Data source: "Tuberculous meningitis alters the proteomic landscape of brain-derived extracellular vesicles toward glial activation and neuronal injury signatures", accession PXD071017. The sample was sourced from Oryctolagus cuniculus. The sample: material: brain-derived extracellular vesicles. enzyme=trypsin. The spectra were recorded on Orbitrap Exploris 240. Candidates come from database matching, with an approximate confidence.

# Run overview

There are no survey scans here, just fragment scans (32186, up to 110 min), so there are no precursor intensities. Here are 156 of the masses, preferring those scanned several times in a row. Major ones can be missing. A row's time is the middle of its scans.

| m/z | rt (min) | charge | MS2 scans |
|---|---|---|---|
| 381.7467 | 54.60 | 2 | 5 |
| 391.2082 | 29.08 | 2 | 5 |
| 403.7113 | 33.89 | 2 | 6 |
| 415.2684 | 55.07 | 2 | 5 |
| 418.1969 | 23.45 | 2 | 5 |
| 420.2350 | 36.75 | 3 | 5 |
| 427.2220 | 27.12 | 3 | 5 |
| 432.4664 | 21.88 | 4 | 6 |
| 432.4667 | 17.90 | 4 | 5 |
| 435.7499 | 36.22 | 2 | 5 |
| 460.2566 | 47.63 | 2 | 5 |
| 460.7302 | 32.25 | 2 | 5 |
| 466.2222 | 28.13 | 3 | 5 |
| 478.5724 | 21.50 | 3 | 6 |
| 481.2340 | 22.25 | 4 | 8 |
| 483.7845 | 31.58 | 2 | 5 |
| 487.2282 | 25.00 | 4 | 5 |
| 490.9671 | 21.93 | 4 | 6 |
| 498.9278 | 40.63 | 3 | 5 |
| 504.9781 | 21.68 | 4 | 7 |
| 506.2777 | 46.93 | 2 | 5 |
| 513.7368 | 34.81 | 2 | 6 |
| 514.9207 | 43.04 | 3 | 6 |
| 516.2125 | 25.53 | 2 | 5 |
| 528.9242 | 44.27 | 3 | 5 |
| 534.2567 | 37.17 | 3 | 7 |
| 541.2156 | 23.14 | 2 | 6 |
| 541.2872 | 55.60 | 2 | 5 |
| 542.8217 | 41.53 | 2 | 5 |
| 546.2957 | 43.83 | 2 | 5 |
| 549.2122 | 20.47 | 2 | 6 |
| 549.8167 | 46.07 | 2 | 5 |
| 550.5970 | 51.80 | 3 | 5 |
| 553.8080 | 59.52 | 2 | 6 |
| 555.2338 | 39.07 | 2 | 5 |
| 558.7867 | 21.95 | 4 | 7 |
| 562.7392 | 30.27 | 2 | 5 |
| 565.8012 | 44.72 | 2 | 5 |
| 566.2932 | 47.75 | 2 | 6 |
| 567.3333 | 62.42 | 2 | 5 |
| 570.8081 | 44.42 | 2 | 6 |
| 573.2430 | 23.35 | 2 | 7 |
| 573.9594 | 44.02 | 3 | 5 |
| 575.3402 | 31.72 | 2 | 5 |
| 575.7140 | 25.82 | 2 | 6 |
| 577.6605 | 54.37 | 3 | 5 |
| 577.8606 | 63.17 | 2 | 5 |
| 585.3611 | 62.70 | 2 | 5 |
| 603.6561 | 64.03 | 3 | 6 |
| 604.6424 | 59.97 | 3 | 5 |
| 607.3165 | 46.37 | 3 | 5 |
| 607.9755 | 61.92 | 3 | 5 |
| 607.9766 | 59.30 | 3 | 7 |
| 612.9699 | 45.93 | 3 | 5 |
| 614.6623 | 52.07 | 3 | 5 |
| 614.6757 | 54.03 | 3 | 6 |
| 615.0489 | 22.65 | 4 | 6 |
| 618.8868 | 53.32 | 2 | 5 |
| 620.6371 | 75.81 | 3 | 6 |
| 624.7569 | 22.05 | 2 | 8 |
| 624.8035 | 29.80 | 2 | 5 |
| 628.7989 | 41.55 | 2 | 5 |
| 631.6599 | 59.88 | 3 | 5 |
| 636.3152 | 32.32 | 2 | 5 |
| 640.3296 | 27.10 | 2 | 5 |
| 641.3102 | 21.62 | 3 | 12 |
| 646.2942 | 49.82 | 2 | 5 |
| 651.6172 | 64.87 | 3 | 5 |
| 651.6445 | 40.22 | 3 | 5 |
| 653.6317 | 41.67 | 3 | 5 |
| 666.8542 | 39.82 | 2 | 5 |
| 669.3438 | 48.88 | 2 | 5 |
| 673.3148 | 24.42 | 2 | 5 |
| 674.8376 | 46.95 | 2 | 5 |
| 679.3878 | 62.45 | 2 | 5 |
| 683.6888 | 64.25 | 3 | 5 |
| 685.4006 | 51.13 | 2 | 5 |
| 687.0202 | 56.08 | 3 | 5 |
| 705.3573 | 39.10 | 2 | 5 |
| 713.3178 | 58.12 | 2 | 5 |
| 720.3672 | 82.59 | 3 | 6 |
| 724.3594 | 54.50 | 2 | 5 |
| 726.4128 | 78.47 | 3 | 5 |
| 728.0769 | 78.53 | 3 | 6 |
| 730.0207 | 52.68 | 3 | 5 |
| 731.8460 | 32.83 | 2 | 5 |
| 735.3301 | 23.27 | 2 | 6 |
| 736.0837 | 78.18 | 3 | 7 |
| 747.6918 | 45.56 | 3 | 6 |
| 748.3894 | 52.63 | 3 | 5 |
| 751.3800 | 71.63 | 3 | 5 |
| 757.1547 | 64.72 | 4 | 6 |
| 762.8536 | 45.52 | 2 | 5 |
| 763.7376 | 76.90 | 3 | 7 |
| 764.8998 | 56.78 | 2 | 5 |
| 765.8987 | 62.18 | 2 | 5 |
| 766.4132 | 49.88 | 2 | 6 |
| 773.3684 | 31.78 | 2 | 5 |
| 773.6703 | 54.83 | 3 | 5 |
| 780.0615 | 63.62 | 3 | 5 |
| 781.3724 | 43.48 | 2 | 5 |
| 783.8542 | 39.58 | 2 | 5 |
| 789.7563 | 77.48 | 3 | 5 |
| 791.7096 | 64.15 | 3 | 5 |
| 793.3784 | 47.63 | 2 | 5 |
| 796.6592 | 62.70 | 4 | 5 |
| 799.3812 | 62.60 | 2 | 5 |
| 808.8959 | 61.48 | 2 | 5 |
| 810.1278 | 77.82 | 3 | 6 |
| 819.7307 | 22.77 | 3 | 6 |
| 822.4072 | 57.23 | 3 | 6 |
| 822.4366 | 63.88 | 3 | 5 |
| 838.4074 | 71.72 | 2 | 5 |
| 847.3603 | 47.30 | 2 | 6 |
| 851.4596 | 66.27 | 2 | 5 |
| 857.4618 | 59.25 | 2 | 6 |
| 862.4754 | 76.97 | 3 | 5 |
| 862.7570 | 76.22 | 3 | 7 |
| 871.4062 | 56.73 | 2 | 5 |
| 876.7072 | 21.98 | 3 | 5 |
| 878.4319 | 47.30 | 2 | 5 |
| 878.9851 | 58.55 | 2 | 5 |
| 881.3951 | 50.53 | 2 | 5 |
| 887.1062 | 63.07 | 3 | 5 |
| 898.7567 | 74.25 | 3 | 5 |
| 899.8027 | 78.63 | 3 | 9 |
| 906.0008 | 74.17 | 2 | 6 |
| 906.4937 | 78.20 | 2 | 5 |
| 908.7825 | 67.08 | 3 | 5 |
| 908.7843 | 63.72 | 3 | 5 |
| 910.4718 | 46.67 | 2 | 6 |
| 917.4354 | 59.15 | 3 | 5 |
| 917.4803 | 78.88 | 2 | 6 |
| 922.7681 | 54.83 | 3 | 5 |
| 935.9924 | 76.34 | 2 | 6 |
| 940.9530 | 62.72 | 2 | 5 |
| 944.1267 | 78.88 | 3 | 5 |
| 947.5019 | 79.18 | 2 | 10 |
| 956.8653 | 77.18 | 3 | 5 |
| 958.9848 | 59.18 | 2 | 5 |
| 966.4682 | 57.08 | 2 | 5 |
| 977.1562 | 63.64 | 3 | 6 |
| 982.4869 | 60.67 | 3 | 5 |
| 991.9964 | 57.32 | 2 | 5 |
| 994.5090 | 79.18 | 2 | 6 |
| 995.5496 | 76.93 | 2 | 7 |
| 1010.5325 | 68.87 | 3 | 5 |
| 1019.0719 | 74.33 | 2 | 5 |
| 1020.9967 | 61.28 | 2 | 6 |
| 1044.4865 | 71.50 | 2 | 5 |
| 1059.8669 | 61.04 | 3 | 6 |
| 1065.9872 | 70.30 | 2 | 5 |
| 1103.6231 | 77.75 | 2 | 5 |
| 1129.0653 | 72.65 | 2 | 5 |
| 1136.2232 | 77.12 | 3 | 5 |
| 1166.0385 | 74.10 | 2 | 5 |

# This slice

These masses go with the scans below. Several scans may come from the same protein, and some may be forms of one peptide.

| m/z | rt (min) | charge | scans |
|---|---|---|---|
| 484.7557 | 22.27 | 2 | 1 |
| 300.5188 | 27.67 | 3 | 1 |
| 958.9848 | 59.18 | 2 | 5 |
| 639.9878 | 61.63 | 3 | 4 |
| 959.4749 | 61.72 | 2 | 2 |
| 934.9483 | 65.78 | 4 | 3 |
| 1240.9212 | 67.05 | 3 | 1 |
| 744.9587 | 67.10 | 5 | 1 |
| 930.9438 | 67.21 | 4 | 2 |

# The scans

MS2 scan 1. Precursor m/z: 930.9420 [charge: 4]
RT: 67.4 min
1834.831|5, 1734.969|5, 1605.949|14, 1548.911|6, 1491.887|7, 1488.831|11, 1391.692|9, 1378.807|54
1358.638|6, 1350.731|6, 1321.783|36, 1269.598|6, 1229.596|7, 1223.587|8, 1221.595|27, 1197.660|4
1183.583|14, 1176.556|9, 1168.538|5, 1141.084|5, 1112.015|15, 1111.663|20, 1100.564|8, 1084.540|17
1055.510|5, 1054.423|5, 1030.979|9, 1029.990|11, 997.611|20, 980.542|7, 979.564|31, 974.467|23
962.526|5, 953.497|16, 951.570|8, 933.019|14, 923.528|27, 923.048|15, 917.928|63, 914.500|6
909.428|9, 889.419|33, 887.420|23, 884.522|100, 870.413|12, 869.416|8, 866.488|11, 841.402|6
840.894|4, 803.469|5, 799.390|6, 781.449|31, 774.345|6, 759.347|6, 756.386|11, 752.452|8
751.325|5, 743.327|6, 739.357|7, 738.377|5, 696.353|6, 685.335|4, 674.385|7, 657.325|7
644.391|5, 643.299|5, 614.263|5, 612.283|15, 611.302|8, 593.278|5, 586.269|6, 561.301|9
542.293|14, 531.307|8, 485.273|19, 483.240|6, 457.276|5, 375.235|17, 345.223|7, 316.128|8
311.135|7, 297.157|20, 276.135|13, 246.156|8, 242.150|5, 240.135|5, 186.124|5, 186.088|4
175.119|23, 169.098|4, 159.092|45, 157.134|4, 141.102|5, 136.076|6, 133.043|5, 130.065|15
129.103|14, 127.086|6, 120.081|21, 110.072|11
Top hit: IAGTNAEVMPAQWEFQIGPC(+57.02)EGIHMGDHLWVAR (99%)
Explained peaks: 110.072 Imm-H | 120.081 Imm-F | 133.043 Imm-C(cam) | 141.102 int PA-CO | 157.134 a(2) | 159.092 Imm-W | 169.098 int PA | 175.119 y(1) | 186.088 int NA | 242.150 b(3) | 246.156 y(2) | 276.135 int FQ | 297.157 int PAQ | 316.128 int WE | 345.223 y(3) | 531.307 y(4) | 593.278 y(15)^3+ | 611.302 y(10)^2+ | 612.283 y(16)^3+ | 644.391 y(5) | 657.325 b(7) | 696.353 y(12)^2+ | 738.377 b(8)-H2O | 739.357 b(8)-NH3 | 756.386 b(8) | 759.347 int PAQWEF | 781.449 y(6) | 840.894 y(14)^2+ | 841.402 y(14)^2+ iso1 | 869.416 b(9)-H2O | 870.413 b(9)-NH3 | 887.420 b(9) | 889.419 y(15)^2+ | 909.428 y(16)-NH3^2+ | 917.928 y(16)^2+ | 953.497 y(8) | 974.467 y(17)^2+ | 1029.990 y(18)-NH3^2+ | 1055.510 b(11) | 1084.540 y(9) | 1112.015 y(19)^2+ | 1176.556 y(20)^2+ | 1183.583 b(12) | 1221.595 y(10) | 1269.598 y(21)^2+ | 1391.692 y(12) | 1834.831 y(16)

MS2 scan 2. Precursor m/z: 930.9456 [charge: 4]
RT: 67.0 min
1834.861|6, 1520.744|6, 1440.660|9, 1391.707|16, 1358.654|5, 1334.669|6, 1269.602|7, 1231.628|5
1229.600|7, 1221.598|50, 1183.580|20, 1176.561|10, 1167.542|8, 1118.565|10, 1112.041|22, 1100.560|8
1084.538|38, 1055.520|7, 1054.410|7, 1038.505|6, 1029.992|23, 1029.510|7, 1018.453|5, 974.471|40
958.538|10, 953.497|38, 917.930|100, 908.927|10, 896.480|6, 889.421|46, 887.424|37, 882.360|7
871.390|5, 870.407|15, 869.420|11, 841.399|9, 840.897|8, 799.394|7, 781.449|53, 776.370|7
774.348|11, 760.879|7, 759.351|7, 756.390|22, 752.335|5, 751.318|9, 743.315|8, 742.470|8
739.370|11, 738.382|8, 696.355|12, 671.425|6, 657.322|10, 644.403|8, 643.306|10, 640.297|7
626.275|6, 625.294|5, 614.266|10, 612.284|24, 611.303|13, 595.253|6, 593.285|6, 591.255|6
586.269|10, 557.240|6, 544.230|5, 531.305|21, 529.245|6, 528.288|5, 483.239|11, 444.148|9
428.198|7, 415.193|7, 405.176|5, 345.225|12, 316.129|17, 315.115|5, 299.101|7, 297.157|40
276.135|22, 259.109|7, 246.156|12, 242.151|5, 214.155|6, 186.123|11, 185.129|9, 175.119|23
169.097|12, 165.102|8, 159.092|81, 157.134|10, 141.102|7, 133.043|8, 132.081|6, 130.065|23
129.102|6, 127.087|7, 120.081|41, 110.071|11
Same precursor as scan 1 and at about the same time. The peaks in common include that scan's y(15)^2+, y(15)^3+, y(16), y(16)^2+, y(16)^3+, y(17)^2+, y(20)^2+ and y(21)^2+.
Top hit: IAGTNAEVMPAQWEFQIGPC(+57.02)EGIHMGDHLWVAR (99%)
Explained peaks: 110.071 Imm-H | 120.081 Imm-F | 133.043 Imm-C(cam) | 141.102 int PA-CO | 157.134 a(2) | 159.092 Imm-W | 169.097 int PA | 175.119 y(1) | 185.129 b(2) | 214.155 a(3) | 242.151 b(3) | 246.156 y(2) | 276.135 int FQ | 297.157 int PAQ | 315.115 int GPC(+57.02) | 316.129 int WE | 345.225 y(3) | 405.176 int EFQ | 428.198 int MPAQ | 483.239 int PAQW | 531.305 y(4) | 557.240 int PC(+57.02)EGI | 591.255 int QWEF | 593.285 y(15)^3+ | 611.303 y(10)^2+ | 612.284 y(16)^3+ | 640.297 b(7)-NH3 | 657.322 b(7) | 696.355 y(12)^2+ | 738.382 b(8)-H2O | 739.370 b(8)-NH3 | 756.390 b(8) | 759.351 int PAQWEF | 760.879 y(13)^2+ | 781.449 y(6) | 840.897 y(14)^2+ | 841.399 y(14)^2+ iso1 | 869.420 b(9)-H2O | 870.407 b(9)-NH3 | 887.424 b(9) | 889.421 y(15)^2+ | 896.480 y(7) | 908.927 y(16)-H2O^2+ | 917.930 y(16)^2+ | 953.497 y(8) | 974.471 y(17)^2+ | 1029.510 y(18)-H2O^2+ | 1029.992 y(18)-NH3^2+ | 1038.505 y(18)^2+ | 1055.520 b(11) | 1084.538 y(9) | 1112.041 y(19)^2+ | 1167.542 y(20)-H2O^2+ | 1176.561 y(20)^2+ | 1183.580 b(12) | 1221.598 y(10) | 1269.602 y(21)^2+ | 1334.669 y(11) | 1391.707 y(12) | 1520.744 y(13) | 1834.861 y(16)

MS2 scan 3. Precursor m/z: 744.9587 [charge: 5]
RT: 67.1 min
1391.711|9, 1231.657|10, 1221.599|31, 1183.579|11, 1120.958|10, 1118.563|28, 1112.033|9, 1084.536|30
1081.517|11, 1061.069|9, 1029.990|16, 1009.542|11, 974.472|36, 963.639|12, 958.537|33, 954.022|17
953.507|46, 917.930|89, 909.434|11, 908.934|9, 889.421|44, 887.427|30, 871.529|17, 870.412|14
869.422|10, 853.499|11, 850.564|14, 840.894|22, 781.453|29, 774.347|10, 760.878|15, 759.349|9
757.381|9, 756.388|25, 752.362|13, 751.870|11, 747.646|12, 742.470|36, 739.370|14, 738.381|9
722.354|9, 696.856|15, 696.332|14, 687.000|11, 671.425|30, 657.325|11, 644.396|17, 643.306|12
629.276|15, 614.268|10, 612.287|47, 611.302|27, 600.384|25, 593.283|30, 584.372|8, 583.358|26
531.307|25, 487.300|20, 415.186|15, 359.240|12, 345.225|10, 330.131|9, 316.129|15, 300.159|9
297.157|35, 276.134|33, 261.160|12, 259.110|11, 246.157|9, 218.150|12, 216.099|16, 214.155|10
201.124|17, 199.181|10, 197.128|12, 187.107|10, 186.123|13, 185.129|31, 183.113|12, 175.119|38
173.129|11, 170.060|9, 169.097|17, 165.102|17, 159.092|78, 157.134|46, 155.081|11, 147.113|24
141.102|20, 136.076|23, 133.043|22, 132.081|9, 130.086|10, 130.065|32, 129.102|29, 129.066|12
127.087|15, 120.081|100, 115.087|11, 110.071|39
The same neutral mass as scan 2, in a different charge state and at about the same time. The peaks in common include scan 2's y(13)^2+, y(14)^2+, y(15)^2+, y(15)^3+, y(16)^2+, y(16)^3+, y(17)^2+ and y(19)^2+.
Top hit: IAGTNAEVMPAQWEFQIGPC(+57.02)EGIHMGDHLWVAR (99%)
Explained peaks: 110.071 Imm-H | 120.081 Imm-F | 127.087 int GP-CO | 129.066 int AG | 133.043 Imm-C(cam) | 141.102 int PA-CO | 155.081 int GP | 157.134 a(2) | 159.092 Imm-W | 169.097 int PA | 175.119 y(1) | 185.129 b(2) | 214.155 a(3) | 216.099 int TN | 246.157 y(2) | 276.134 int FQ | 297.157 int PAQ | 300.159 int AEV | 316.129 int WE | 345.225 y(3) | 531.307 y(4) | 593.283 y(15)^3+ | 611.302 y(10)^2+ | 612.287 y(16)^3+ | 644.396 y(5) | 657.325 b(7) | 738.381 b(8)-H2O | 739.370 b(8)-NH3 | 751.870 y(13)-H2O^2+ | 752.362 y(13)-NH3^2+ | 756.388 b(8) | 759.349 int PAQWEF | 760.878 y(13)^2+ | 781.453 y(6) | 840.894 y(14)^2+ | 869.422 b(9)-H2O | 870.412 b(9)-NH3 | 887.427 b(9) | 889.421 y(15)^2+ | 908.934 y(16)-H2O^2+ | 909.434 y(16)-H2O^2+ iso1 | 917.930 y(16)^2+ | 953.507 y(8) | 974.472 y(17)^2+ | 1029.990 y(18)-NH3^2+ | 1084.536 y(9) | 1112.033 y(19)^2+ | 1183.579 b(12) | 1221.599 y(10) | 1391.711 y(12)

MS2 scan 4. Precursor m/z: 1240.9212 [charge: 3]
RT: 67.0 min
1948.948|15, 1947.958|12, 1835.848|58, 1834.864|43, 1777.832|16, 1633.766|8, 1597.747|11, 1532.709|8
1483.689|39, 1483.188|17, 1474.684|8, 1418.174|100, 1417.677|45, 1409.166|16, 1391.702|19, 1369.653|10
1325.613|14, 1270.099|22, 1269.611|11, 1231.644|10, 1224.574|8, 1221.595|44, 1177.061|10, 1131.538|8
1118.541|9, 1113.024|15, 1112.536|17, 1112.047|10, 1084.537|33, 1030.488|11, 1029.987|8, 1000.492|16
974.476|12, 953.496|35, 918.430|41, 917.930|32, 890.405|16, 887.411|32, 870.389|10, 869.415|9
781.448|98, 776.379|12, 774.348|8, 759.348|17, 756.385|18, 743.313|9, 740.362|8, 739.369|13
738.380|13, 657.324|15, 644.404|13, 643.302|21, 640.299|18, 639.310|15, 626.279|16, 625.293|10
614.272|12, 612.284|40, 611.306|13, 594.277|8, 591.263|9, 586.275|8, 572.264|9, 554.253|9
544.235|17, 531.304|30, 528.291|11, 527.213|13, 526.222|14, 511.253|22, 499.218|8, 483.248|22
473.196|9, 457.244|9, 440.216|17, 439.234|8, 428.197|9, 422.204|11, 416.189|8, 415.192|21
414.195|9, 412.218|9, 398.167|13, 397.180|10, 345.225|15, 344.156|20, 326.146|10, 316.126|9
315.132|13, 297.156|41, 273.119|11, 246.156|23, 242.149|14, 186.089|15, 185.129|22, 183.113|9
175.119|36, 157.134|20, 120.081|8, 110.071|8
Same neutral mass as scan 1, at another charge and at about the same time. The peaks in common include scan 1's y(9), y(10), y(10)^2+, y(12), y(16), y(16)^2+, y(17)^2+ and y(21)^2+.
Top hit: IAGTNAEVMPAQWEFQIGPC(+57.02)EGIHMGDHLWVAR (99%)
Explained peaks: 110.071 Imm-H | 120.081 Imm-F | 157.134 a(2) | 175.119 y(1) | 185.129 b(2) | 186.089 int NA | 242.149 b(3) | 246.156 y(2) | 273.119 int GTN | 297.156 int PAQ | 315.132 int NAE | 344.156 int AGTN | 345.225 y(3) | 428.197 int MPAQ | 439.234 b(5)-H2O | 440.216 b(5)-NH3 | 457.244 b(5) | 511.253 b(6)-NH3 | 531.304 y(4) | 611.306 y(10)^2+ | 639.310 b(7)-H2O | 640.299 b(7)-NH3 | 657.324 b(7) | 738.380 b(8)-H2O | 739.369 b(8)-NH3 | 756.385 b(8) | 759.348 int PAQWEF | 781.448 y(6) | 869.415 b(9)-H2O | 870.389 b(9)-NH3 | 917.930 y(16)^2+ | 918.430 y(16)^2+ iso1 | 953.496 y(8) | 974.476 y(17)^2+ | 1029.987 y(18)-NH3^2+ | 1030.488 y(18)-NH3^2+ iso1 | 1084.537 y(9) | 1112.047 y(19)^2+ | 1221.595 y(10) | 1269.611 y(21)^2+ | 1369.653 b(13) | 1391.702 y(12) | 1409.166 y(24)-NH3^2+ | 1417.677 y(24)^2+ | 1418.174 y(24)^2+ iso1 | 1474.684 y(25)-NH3^2+ | 1483.188 y(25)^2+ | 1483.689 y(25)^2+ iso1 | 1532.709 y(26)^2+ | 1777.832 y(15) | 1834.864 y(16) | 1947.958 y(17) | 1948.948 y(17) iso1

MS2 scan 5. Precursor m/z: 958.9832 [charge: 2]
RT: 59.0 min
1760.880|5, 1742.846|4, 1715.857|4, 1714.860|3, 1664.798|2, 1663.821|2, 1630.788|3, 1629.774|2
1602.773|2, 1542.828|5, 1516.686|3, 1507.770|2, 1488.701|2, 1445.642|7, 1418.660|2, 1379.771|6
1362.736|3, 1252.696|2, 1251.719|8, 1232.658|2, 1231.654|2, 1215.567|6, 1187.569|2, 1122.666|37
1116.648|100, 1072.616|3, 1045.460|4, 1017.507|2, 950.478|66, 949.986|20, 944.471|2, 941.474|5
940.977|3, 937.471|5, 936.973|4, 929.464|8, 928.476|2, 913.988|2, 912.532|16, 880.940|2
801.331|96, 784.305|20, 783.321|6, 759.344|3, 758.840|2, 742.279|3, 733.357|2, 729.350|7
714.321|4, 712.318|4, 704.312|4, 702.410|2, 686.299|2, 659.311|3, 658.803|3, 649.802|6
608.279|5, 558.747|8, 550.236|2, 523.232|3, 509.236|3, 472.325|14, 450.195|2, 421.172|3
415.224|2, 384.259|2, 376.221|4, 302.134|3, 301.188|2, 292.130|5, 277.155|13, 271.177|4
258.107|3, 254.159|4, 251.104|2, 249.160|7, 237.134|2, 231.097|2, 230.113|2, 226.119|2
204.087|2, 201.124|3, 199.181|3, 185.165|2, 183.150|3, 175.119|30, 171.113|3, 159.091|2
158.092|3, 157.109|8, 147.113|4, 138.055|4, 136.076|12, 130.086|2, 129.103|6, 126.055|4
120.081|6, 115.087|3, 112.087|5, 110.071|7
Top hit: RPSANC(+57.02)DPFAVTEALIR (99%)
Explained peaks: 112.087 Imm-R-NH3 | 120.081 Imm-F | 157.109 y(1)-H2O | 158.092 y(1)-NH3 | 171.113 int AV | 175.119 y(1) | 201.124 int VT | 231.097 int TE | 237.134 b(2)-NH3 | 254.159 b(2) | 271.177 y(2)-NH3 | 302.134 int TEA | 384.259 y(3)-NH3 | 472.325 y(4) | 523.232 b(9)^2+ | 550.236 b(10)-NH3^2+ | 558.747 b(10)^2+ | 608.279 b(11)^2+ | 649.802 b(12)-H2O^2+ | 658.803 b(12)^2+ | 659.311 b(12)^2+ iso1 | 686.299 b(6) | 702.410 y(6) | 714.321 b(13)-H2O^2+ | 758.840 b(14)^2+ | 759.344 b(14)^2+ iso1 | 783.321 b(7)-H2O | 784.305 b(7)-NH3 | 801.331 b(7) | 880.940 y(16)^2+ | 949.986 precursor-H2O^2+ | 950.478 precursor-NH3^2+ | 1045.460 b(9) | 1116.648 y(10) | 1187.569 a(11) | 1215.567 b(11) | 1231.654 y(11) | 1232.658 y(11) iso1 | 1445.642 b(13) | 1488.701 y(13)-NH3 | 1516.686 b(14) | 1629.774 b(15) | 1630.788 b(15) iso1 | 1663.821 y(15) | 1714.860 a(16) | 1715.857 a(16) iso1 | 1742.846 b(16) | 1760.880 y(16)

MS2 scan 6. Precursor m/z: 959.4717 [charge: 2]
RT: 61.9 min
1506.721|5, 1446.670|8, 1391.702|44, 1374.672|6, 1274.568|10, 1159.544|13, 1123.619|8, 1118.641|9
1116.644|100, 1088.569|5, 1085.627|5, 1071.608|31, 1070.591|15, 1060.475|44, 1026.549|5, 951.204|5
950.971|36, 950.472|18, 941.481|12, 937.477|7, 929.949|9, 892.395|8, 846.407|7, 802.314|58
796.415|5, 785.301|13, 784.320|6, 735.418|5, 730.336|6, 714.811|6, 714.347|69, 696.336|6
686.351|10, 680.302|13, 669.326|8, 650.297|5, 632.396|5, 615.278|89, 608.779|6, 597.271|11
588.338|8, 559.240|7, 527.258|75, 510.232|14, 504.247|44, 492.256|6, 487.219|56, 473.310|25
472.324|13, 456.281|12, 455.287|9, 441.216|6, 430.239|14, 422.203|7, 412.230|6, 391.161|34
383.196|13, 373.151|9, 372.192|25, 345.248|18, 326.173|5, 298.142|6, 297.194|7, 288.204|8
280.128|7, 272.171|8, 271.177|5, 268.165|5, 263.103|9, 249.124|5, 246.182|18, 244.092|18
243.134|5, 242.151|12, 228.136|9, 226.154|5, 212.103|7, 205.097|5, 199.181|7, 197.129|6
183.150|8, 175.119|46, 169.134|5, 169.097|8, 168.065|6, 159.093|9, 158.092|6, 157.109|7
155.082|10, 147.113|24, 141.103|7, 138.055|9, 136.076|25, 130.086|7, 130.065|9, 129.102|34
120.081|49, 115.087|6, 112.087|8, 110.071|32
Against scan 5, this peptide measures about 0.98 Da heavier. Shared peaks include scan 5's y(1), y(4) and y(10). Shifted by that mass, divided by the ion's charge: scan 5's b(7) to 802.314, b(10)^2+ to 559.240, b(11)^2+ to 608.779.
Top hit: RPSAN(+0.98)C(+57.02)DPFAVTEALIR (99%)
Explained peaks: 112.087 Imm-R-NH3 | 120.081 Imm-F | 157.109 y(1)-H2O | 158.092 y(1)-NH3 | 175.119 y(1) | 271.177 y(2)-NH3 | 288.204 y(2) | 412.230 b(4) | 472.324 y(4) | 510.232 b(5)-NH3 | 527.258 b(5) | 559.240 b(10)^2+ | 608.779 b(11)^2+ | 650.297 b(12)-H2O^2+ | 714.811 b(13)-H2O^2+ | 802.314 b(7) | 950.472 precursor-H2O^2+ | 950.971 precursor-NH3^2+ | 1116.644 y(10) | 1374.672 y(12)-NH3 | 1391.702 y(12) | 1506.721 y(13)

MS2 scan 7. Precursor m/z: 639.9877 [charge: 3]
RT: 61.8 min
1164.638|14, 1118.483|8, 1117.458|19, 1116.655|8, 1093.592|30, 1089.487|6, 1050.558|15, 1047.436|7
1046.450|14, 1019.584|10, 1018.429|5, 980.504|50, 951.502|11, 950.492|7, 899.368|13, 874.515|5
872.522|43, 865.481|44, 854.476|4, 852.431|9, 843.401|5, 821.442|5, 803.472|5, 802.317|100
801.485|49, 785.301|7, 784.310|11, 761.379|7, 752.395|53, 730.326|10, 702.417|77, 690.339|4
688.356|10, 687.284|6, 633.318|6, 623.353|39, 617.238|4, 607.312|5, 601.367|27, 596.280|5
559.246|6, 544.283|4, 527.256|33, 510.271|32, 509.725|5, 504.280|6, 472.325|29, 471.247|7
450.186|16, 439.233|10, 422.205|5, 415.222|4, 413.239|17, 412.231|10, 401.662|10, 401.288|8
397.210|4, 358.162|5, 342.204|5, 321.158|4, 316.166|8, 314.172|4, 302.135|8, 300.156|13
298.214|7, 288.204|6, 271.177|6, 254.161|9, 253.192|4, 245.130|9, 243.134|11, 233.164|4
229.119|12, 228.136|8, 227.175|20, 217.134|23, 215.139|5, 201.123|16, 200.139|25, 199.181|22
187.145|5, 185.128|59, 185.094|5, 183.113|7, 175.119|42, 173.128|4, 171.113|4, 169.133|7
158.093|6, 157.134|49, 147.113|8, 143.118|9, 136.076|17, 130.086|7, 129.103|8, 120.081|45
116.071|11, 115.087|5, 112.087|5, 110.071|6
Same neutral mass as scan 6, at another charge and at about the same time. The peaks in common include that scan's b(4), b(5), b(7), b(10)^2+, y(1), y(2), y(4) and y(10).
Top hit: RPSAN(+0.98)C(+57.02)DPFAVTEALIR (98%)
Explained peaks: 112.087 Imm-R-NH3 | 120.081 Imm-F | 143.118 int AV-CO | 157.134 int AL-CO | 158.093 y(1)-NH3 | 171.113 int AV | 173.128 int VT-CO | 175.119 y(1) | 183.113 int VT-H2O | 185.094 int PS | 185.128 int AL | 199.181 int LI-CO | 201.123 int VT | 217.134 int PF-CO | 227.175 int LI | 245.130 int PF | 254.161 b(2) | 271.177 y(2)-NH3 | 288.204 y(2) | 298.214 int ALI | 302.135 int TEA | 314.172 int EAL | 316.166 int PFA | 401.288 y(3) | 401.662 b(7)^2+ | 412.231 b(4) | 415.222 int TEAL | 450.186 b(8)^2+ | 472.325 y(4) | 527.256 b(5) | 559.246 b(10)^2+ | 601.367 y(5) | 687.284 b(6) | 702.417 y(6) | 784.310 b(7)-H2O | 801.485 y(7) | 802.317 b(7) | 872.522 y(8) | 899.368 b(8) | 1019.584 y(9) | 1046.450 b(9) | 1116.655 y(10)

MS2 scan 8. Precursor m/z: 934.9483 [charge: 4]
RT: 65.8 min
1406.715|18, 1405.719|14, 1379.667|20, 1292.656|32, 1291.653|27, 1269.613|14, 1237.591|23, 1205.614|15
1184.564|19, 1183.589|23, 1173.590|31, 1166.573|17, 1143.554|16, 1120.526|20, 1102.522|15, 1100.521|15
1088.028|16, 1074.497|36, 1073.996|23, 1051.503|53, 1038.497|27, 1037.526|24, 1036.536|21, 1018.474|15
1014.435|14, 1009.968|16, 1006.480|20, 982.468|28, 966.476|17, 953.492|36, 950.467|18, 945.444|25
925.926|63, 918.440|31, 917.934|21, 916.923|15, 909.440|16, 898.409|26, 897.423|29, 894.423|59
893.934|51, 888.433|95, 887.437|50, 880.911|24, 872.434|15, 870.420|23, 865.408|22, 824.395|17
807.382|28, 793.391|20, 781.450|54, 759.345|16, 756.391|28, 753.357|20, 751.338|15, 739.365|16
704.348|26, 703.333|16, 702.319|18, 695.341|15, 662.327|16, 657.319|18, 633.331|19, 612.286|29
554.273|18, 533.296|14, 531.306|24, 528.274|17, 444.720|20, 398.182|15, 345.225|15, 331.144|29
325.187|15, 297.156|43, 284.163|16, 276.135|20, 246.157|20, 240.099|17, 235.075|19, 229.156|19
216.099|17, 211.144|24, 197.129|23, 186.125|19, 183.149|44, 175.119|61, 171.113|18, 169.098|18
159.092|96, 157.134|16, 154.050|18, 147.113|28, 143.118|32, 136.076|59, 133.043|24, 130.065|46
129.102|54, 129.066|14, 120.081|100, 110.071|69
Compared with scan 3, the neutral mass is about 16.01 Da heavier. Recurring here: that scan's b(9), b(12), y(1), y(2), y(3), y(4), y(6) and y(8). Moved by the same mass, divided by the ion's charge: scan 3's y(9) to 1100.521, y(10) to 1237.591, y(15)^2+ to 897.423, y(16)^2+ to 925.926, y(17)^2+ to 982.468.
Top hit: IAGTNAEVMPAQWEFQIGPC(+57.02)EGIHM(+15.99)GDHLWVAR (90%)
Explained peaks: 110.071 Imm-H | 120.081 Imm-F | 133.043 Imm-C(cam) | 157.134 a(2) | 159.092 Imm-W | 175.119 y(1) | 246.157 y(2) | 297.156 int PAQ | 325.187 b(4)-H2O | 345.225 y(3) | 528.274 b(6) | 531.306 y(4) | 657.319 b(7) | 695.341 y(12)-H2O^2+ | 704.348 y(12)^2+ | 739.365 b(8)-NH3 | 756.391 b(8) | 759.345 int PAQWEF | 781.450 y(6) | 887.437 b(9) | 897.423 y(15)^2+ | 916.923 y(16)-H2O^2+ | 918.440 y(23)^3+ | 925.926 y(16)^2+ | 950.467 y(17)-CH4SO^2+ | 953.492 y(8) | 966.476 b(10)-H2O | 982.468 y(17)^2+ | 1036.536 y(9)-CH4SO | 1037.526 b(11)-H2O | 1038.497 b(11)-NH3 | 1100.521 y(9) | 1166.573 b(12)-NH3 | 1173.590 y(10)-CH4SO | 1183.589 b(12) | 1184.564 y(20)^2+ | 1237.591 y(10)

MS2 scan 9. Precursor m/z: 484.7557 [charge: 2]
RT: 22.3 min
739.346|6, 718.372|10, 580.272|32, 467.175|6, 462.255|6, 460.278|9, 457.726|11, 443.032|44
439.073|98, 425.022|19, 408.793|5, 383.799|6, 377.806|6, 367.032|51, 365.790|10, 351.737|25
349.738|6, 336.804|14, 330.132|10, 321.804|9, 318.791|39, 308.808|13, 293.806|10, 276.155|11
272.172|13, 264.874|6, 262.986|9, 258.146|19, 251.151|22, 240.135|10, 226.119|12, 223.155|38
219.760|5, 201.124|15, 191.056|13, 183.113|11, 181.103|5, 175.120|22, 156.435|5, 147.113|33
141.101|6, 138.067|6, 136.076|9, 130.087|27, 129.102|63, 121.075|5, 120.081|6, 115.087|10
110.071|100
Top hit: HIEEAIEK (99%)
Explained peaks: 110.071 Imm-H | 129.102 y(1)-H2O | 130.087 y(1)-NH3 | 147.113 y(1) | 223.155 a(2) | 251.151 b(2) | 258.146 y(2)-H2O | 276.155 y(2) | 330.132 int EEA | 460.278 y(4) | 580.272 b(5) | 718.372 y(6)

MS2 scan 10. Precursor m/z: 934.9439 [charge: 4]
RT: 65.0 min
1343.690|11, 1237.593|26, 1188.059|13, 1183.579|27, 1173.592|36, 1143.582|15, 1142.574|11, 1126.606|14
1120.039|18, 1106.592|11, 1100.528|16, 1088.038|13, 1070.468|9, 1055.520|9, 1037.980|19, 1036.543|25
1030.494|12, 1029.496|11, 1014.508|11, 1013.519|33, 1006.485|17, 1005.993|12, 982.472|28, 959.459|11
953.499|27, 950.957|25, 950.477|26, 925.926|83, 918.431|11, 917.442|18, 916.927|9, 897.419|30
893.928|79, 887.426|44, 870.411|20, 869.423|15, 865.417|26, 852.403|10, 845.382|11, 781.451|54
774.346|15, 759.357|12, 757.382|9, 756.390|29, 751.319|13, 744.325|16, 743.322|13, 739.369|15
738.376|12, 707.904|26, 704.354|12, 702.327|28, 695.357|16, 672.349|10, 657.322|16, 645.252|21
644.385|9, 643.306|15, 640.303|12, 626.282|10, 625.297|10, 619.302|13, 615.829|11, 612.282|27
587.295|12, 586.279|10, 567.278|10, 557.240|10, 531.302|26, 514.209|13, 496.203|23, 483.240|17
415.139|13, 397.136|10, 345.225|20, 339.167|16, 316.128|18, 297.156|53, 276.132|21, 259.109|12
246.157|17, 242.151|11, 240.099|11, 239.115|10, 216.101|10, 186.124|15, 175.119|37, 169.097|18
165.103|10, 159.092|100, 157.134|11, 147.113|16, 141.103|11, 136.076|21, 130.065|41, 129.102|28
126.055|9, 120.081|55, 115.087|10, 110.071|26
Same precursor as scan 8. The peaks in common include that scan's y(8), y(9), y(10), y(12)^2+, y(15)^2+, y(16)^2+, y(17)^2+ and y(23)^3+.
Top hit: IAGTNAEVMPAQWEFQIGPC(+57.02)EGIHM(+15.99)GDHLWVAR (99%)
Explained peaks: 110.071 Imm-H | 120.081 Imm-F | 141.103 int PA-CO | 157.134 a(2) | 159.092 Imm-W | 169.097 int PA | 175.119 y(1) | 242.151 b(3) | 246.157 y(2) | 297.156 int PAQ | 316.128 int WE | 345.225 y(3) | 483.240 int PAQW | 531.302 y(4) | 557.240 int PC(+57.02)EGI | 612.282 int PAQWE | 619.302 y(10)^2+ | 640.303 b(7)-NH3 | 644.385 y(5) | 657.322 b(7) | 704.354 y(12)^2+ | 738.376 b(8)-H2O | 739.369 b(8)-NH3 | 756.390 b(8) | 781.451 y(6) | 865.417 y(15)-CH4SO^2+ | 869.423 b(9)-H2O | 870.411 b(9)-NH3 | 887.426 b(9) | 893.928 y(16)-CH4SO^2+ | 897.419 y(15)^2+ | 916.927 y(16)-H2O^2+ | 918.431 y(23)^3+ | 925.926 y(16)^2+ | 950.477 y(17)-CH4SO^2+ | 953.499 y(8) | 982.472 y(17)^2+ | 1037.980 y(18)-NH3^2+ | 1055.520 b(11) | 1088.038 y(19)-CH4SO^2+ | 1100.528 y(9) | 1120.039 y(19)^2+ | 1173.592 y(10)-CH4SO | 1183.579 b(12) | 1237.593 y(10)

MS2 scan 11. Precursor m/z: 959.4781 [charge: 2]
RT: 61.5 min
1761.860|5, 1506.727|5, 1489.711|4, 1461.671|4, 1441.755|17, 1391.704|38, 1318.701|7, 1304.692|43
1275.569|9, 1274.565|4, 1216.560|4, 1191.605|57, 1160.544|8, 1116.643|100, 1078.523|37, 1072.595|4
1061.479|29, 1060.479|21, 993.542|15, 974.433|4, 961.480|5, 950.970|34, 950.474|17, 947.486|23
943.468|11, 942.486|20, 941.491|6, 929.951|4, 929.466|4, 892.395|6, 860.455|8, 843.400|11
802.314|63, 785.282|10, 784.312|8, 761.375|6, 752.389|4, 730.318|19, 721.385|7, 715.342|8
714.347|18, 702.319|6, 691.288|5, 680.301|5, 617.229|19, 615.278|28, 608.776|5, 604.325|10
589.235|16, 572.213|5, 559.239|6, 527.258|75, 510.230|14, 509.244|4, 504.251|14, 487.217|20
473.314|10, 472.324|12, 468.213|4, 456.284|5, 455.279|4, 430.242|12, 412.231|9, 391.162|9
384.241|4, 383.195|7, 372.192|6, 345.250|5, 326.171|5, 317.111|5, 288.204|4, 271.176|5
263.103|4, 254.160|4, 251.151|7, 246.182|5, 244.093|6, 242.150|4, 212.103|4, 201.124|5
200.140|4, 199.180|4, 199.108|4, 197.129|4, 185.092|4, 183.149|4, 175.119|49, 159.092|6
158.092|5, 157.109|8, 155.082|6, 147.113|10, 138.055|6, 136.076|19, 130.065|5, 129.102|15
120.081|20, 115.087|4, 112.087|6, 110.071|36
The same neutral mass as scan 7, in a different charge state and at about the same time. The peaks in common include that scan's b(4), b(5), b(7), b(10)^2+, y(1), y(2), y(4) and y(10).
Top hit: RPSAN(+0.98)C(+57.02)DPFAVTEALIR (99%)
Explained peaks: 112.087 Imm-R-NH3 | 120.081 Imm-F | 157.109 y(1)-H2O | 158.092 y(1)-NH3 | 175.119 y(1) | 254.160 b(2) | 271.176 y(2)-NH3 | 288.204 y(2) | 412.231 b(4) | 472.324 y(4) | 509.244 b(5)-H2O | 510.230 b(5)-NH3 | 527.258 b(5) | 559.239 b(10)^2+ | 608.776 b(11)^2+ | 784.312 b(7)-H2O | 785.282 b(7)-NH3 | 802.314 b(7) | 950.474 precursor-H2O^2+ | 950.970 precursor-NH3^2+ | 1116.643 y(10) | 1391.704 y(12) | 1489.711 y(13)-NH3 | 1506.727 y(13) | 1761.860 y(16)

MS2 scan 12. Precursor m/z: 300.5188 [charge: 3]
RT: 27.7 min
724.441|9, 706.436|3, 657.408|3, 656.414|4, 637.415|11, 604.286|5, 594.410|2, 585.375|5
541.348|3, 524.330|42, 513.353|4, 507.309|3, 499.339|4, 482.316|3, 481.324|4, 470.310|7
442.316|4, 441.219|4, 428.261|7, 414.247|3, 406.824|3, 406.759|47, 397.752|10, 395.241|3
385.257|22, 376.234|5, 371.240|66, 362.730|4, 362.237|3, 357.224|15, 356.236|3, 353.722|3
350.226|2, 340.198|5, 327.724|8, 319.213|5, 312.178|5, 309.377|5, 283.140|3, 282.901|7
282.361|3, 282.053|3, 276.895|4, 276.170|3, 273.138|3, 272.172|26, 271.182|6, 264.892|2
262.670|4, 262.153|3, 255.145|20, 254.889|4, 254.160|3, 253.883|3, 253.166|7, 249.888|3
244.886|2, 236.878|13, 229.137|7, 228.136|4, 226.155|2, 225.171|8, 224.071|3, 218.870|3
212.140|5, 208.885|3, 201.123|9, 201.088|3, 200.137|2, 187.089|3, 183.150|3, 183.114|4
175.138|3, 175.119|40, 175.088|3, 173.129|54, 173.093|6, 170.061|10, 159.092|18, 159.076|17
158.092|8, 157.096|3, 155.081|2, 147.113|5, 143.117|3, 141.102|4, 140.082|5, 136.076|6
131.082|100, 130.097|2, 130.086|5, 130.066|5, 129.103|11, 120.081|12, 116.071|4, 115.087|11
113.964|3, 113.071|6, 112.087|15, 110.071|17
Top hit: SASIRIPR (99%)
Explained peaks: 112.087 Imm-R-NH3 | 131.082 a(2) | 158.092 y(1)-NH3 | 159.076 b(2) | 173.129 int SI-CO | 175.119 y(1) | 183.114 int SI-H2O | 201.123 int SI | 254.160 y(2)-H2O | 255.145 y(2)-NH3 | 262.670 y(4)-NH3^2+ | 271.182 y(4)^2+ | 272.172 y(2) | 319.213 y(5)-NH3^2+ | 327.724 y(5)^2+ | 357.224 int SIR | 362.237 y(6)-H2O^2+ | 362.730 y(6)-NH3^2+ | 371.240 y(6)^2+ | 385.257 y(3) | 397.752 y(7)-H2O^2+ | 406.759 y(7)^2+ | 428.261 int ASIR | 470.310 int SIRI | 524.330 y(4)-NH3 | 637.415 y(5)-NH3 | 724.441 y(6)-NH3

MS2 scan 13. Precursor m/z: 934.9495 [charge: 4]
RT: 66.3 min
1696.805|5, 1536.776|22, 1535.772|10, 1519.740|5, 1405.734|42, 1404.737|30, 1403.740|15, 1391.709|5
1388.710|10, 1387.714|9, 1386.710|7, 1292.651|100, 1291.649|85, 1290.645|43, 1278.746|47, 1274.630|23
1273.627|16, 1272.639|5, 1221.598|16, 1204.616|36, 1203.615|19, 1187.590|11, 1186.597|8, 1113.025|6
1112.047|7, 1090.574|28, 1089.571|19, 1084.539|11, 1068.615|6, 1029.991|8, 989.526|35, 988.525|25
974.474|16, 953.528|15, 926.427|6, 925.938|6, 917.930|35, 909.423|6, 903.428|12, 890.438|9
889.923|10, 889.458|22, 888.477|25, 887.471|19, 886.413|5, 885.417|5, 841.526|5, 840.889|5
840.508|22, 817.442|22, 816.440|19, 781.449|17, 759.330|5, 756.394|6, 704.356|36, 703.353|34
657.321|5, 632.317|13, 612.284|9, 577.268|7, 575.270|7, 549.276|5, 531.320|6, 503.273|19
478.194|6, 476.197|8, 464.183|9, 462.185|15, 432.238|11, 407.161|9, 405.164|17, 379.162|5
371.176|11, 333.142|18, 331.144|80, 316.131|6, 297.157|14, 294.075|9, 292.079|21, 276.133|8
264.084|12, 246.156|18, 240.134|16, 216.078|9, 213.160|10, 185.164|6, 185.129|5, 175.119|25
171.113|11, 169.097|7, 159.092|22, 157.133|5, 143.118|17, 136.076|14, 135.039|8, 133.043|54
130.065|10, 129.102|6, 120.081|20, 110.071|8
Same precursor as scan 8. A modification may sit on another residue here, which would move the fragments between the two sites. Shared peaks include scan 8's b(7), b(8), y(1), y(2) and y(6).
Top hit: IAGTNAEVM(+15.99)PAQWEFQIGPC(+57.02)EGIHMGDHLWVAR (90%)
Explained peaks: 110.071 Imm-H | 120.081 Imm-F | 133.043 Imm-C(cam) | 157.133 a(2) | 159.092 Imm-W | 175.119 y(1) | 185.129 b(2) | 246.156 y(2) | 612.284 y(16)^3+ | 657.321 b(7) | 756.394 b(8) | 781.449 y(6) | 840.889 y(14)^2+ | 885.417 b(9)-H2O | 903.428 b(9) | 909.423 y(16)-NH3^2+ | 917.930 y(16)^2+ | 974.474 y(17)^2+ | 1029.991 y(18)-NH3^2+ | 1084.539 y(9) | 1112.047 y(19)^2+ | 1221.598 y(10) | 1391.709 y(12)

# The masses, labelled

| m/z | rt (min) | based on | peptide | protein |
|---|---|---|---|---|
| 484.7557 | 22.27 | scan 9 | HIEEAIEK | GLUL |
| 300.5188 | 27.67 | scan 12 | SASIRIPR | GLUL |
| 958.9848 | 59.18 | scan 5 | RPSANC(+57.02)DPFAVTEALIR | GLUL |
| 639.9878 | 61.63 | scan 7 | RPSAN(+0.98)C(+57.02)DPFAVTEALIR | GLUL |
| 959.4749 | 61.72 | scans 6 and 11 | RPSAN(+0.98)C(+57.02)DPFAVTEALIR | GLUL |
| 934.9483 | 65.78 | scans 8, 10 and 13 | IAGTNAEVMPAQWEFQIGPC(+57.02)EGIHM(+15.99)GDHLWVAR | GLUL |
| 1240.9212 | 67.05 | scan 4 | IAGTNAEVMPAQWEFQIGPC(+57.02)EGIHMGDHLWVAR | GLUL |
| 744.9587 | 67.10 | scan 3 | IAGTNAEVMPAQWEFQIGPC(+57.02)EGIHMGDHLWVAR | GLUL |
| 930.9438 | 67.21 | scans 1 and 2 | IAGTNAEVMPAQWEFQIGPC(+57.02)EGIHMGDHLWVAR | GLUL |

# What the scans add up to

- Scans 1, 2, 3, 4, 5, 6, 7, 8, 9, 10, 11, 12 and 13: 4 peptides of Glutamine synthetase (GLUL, G1SW00). These scans cover residues 190-222, 269-276, 320-327 and 341-357 of its 373 residues.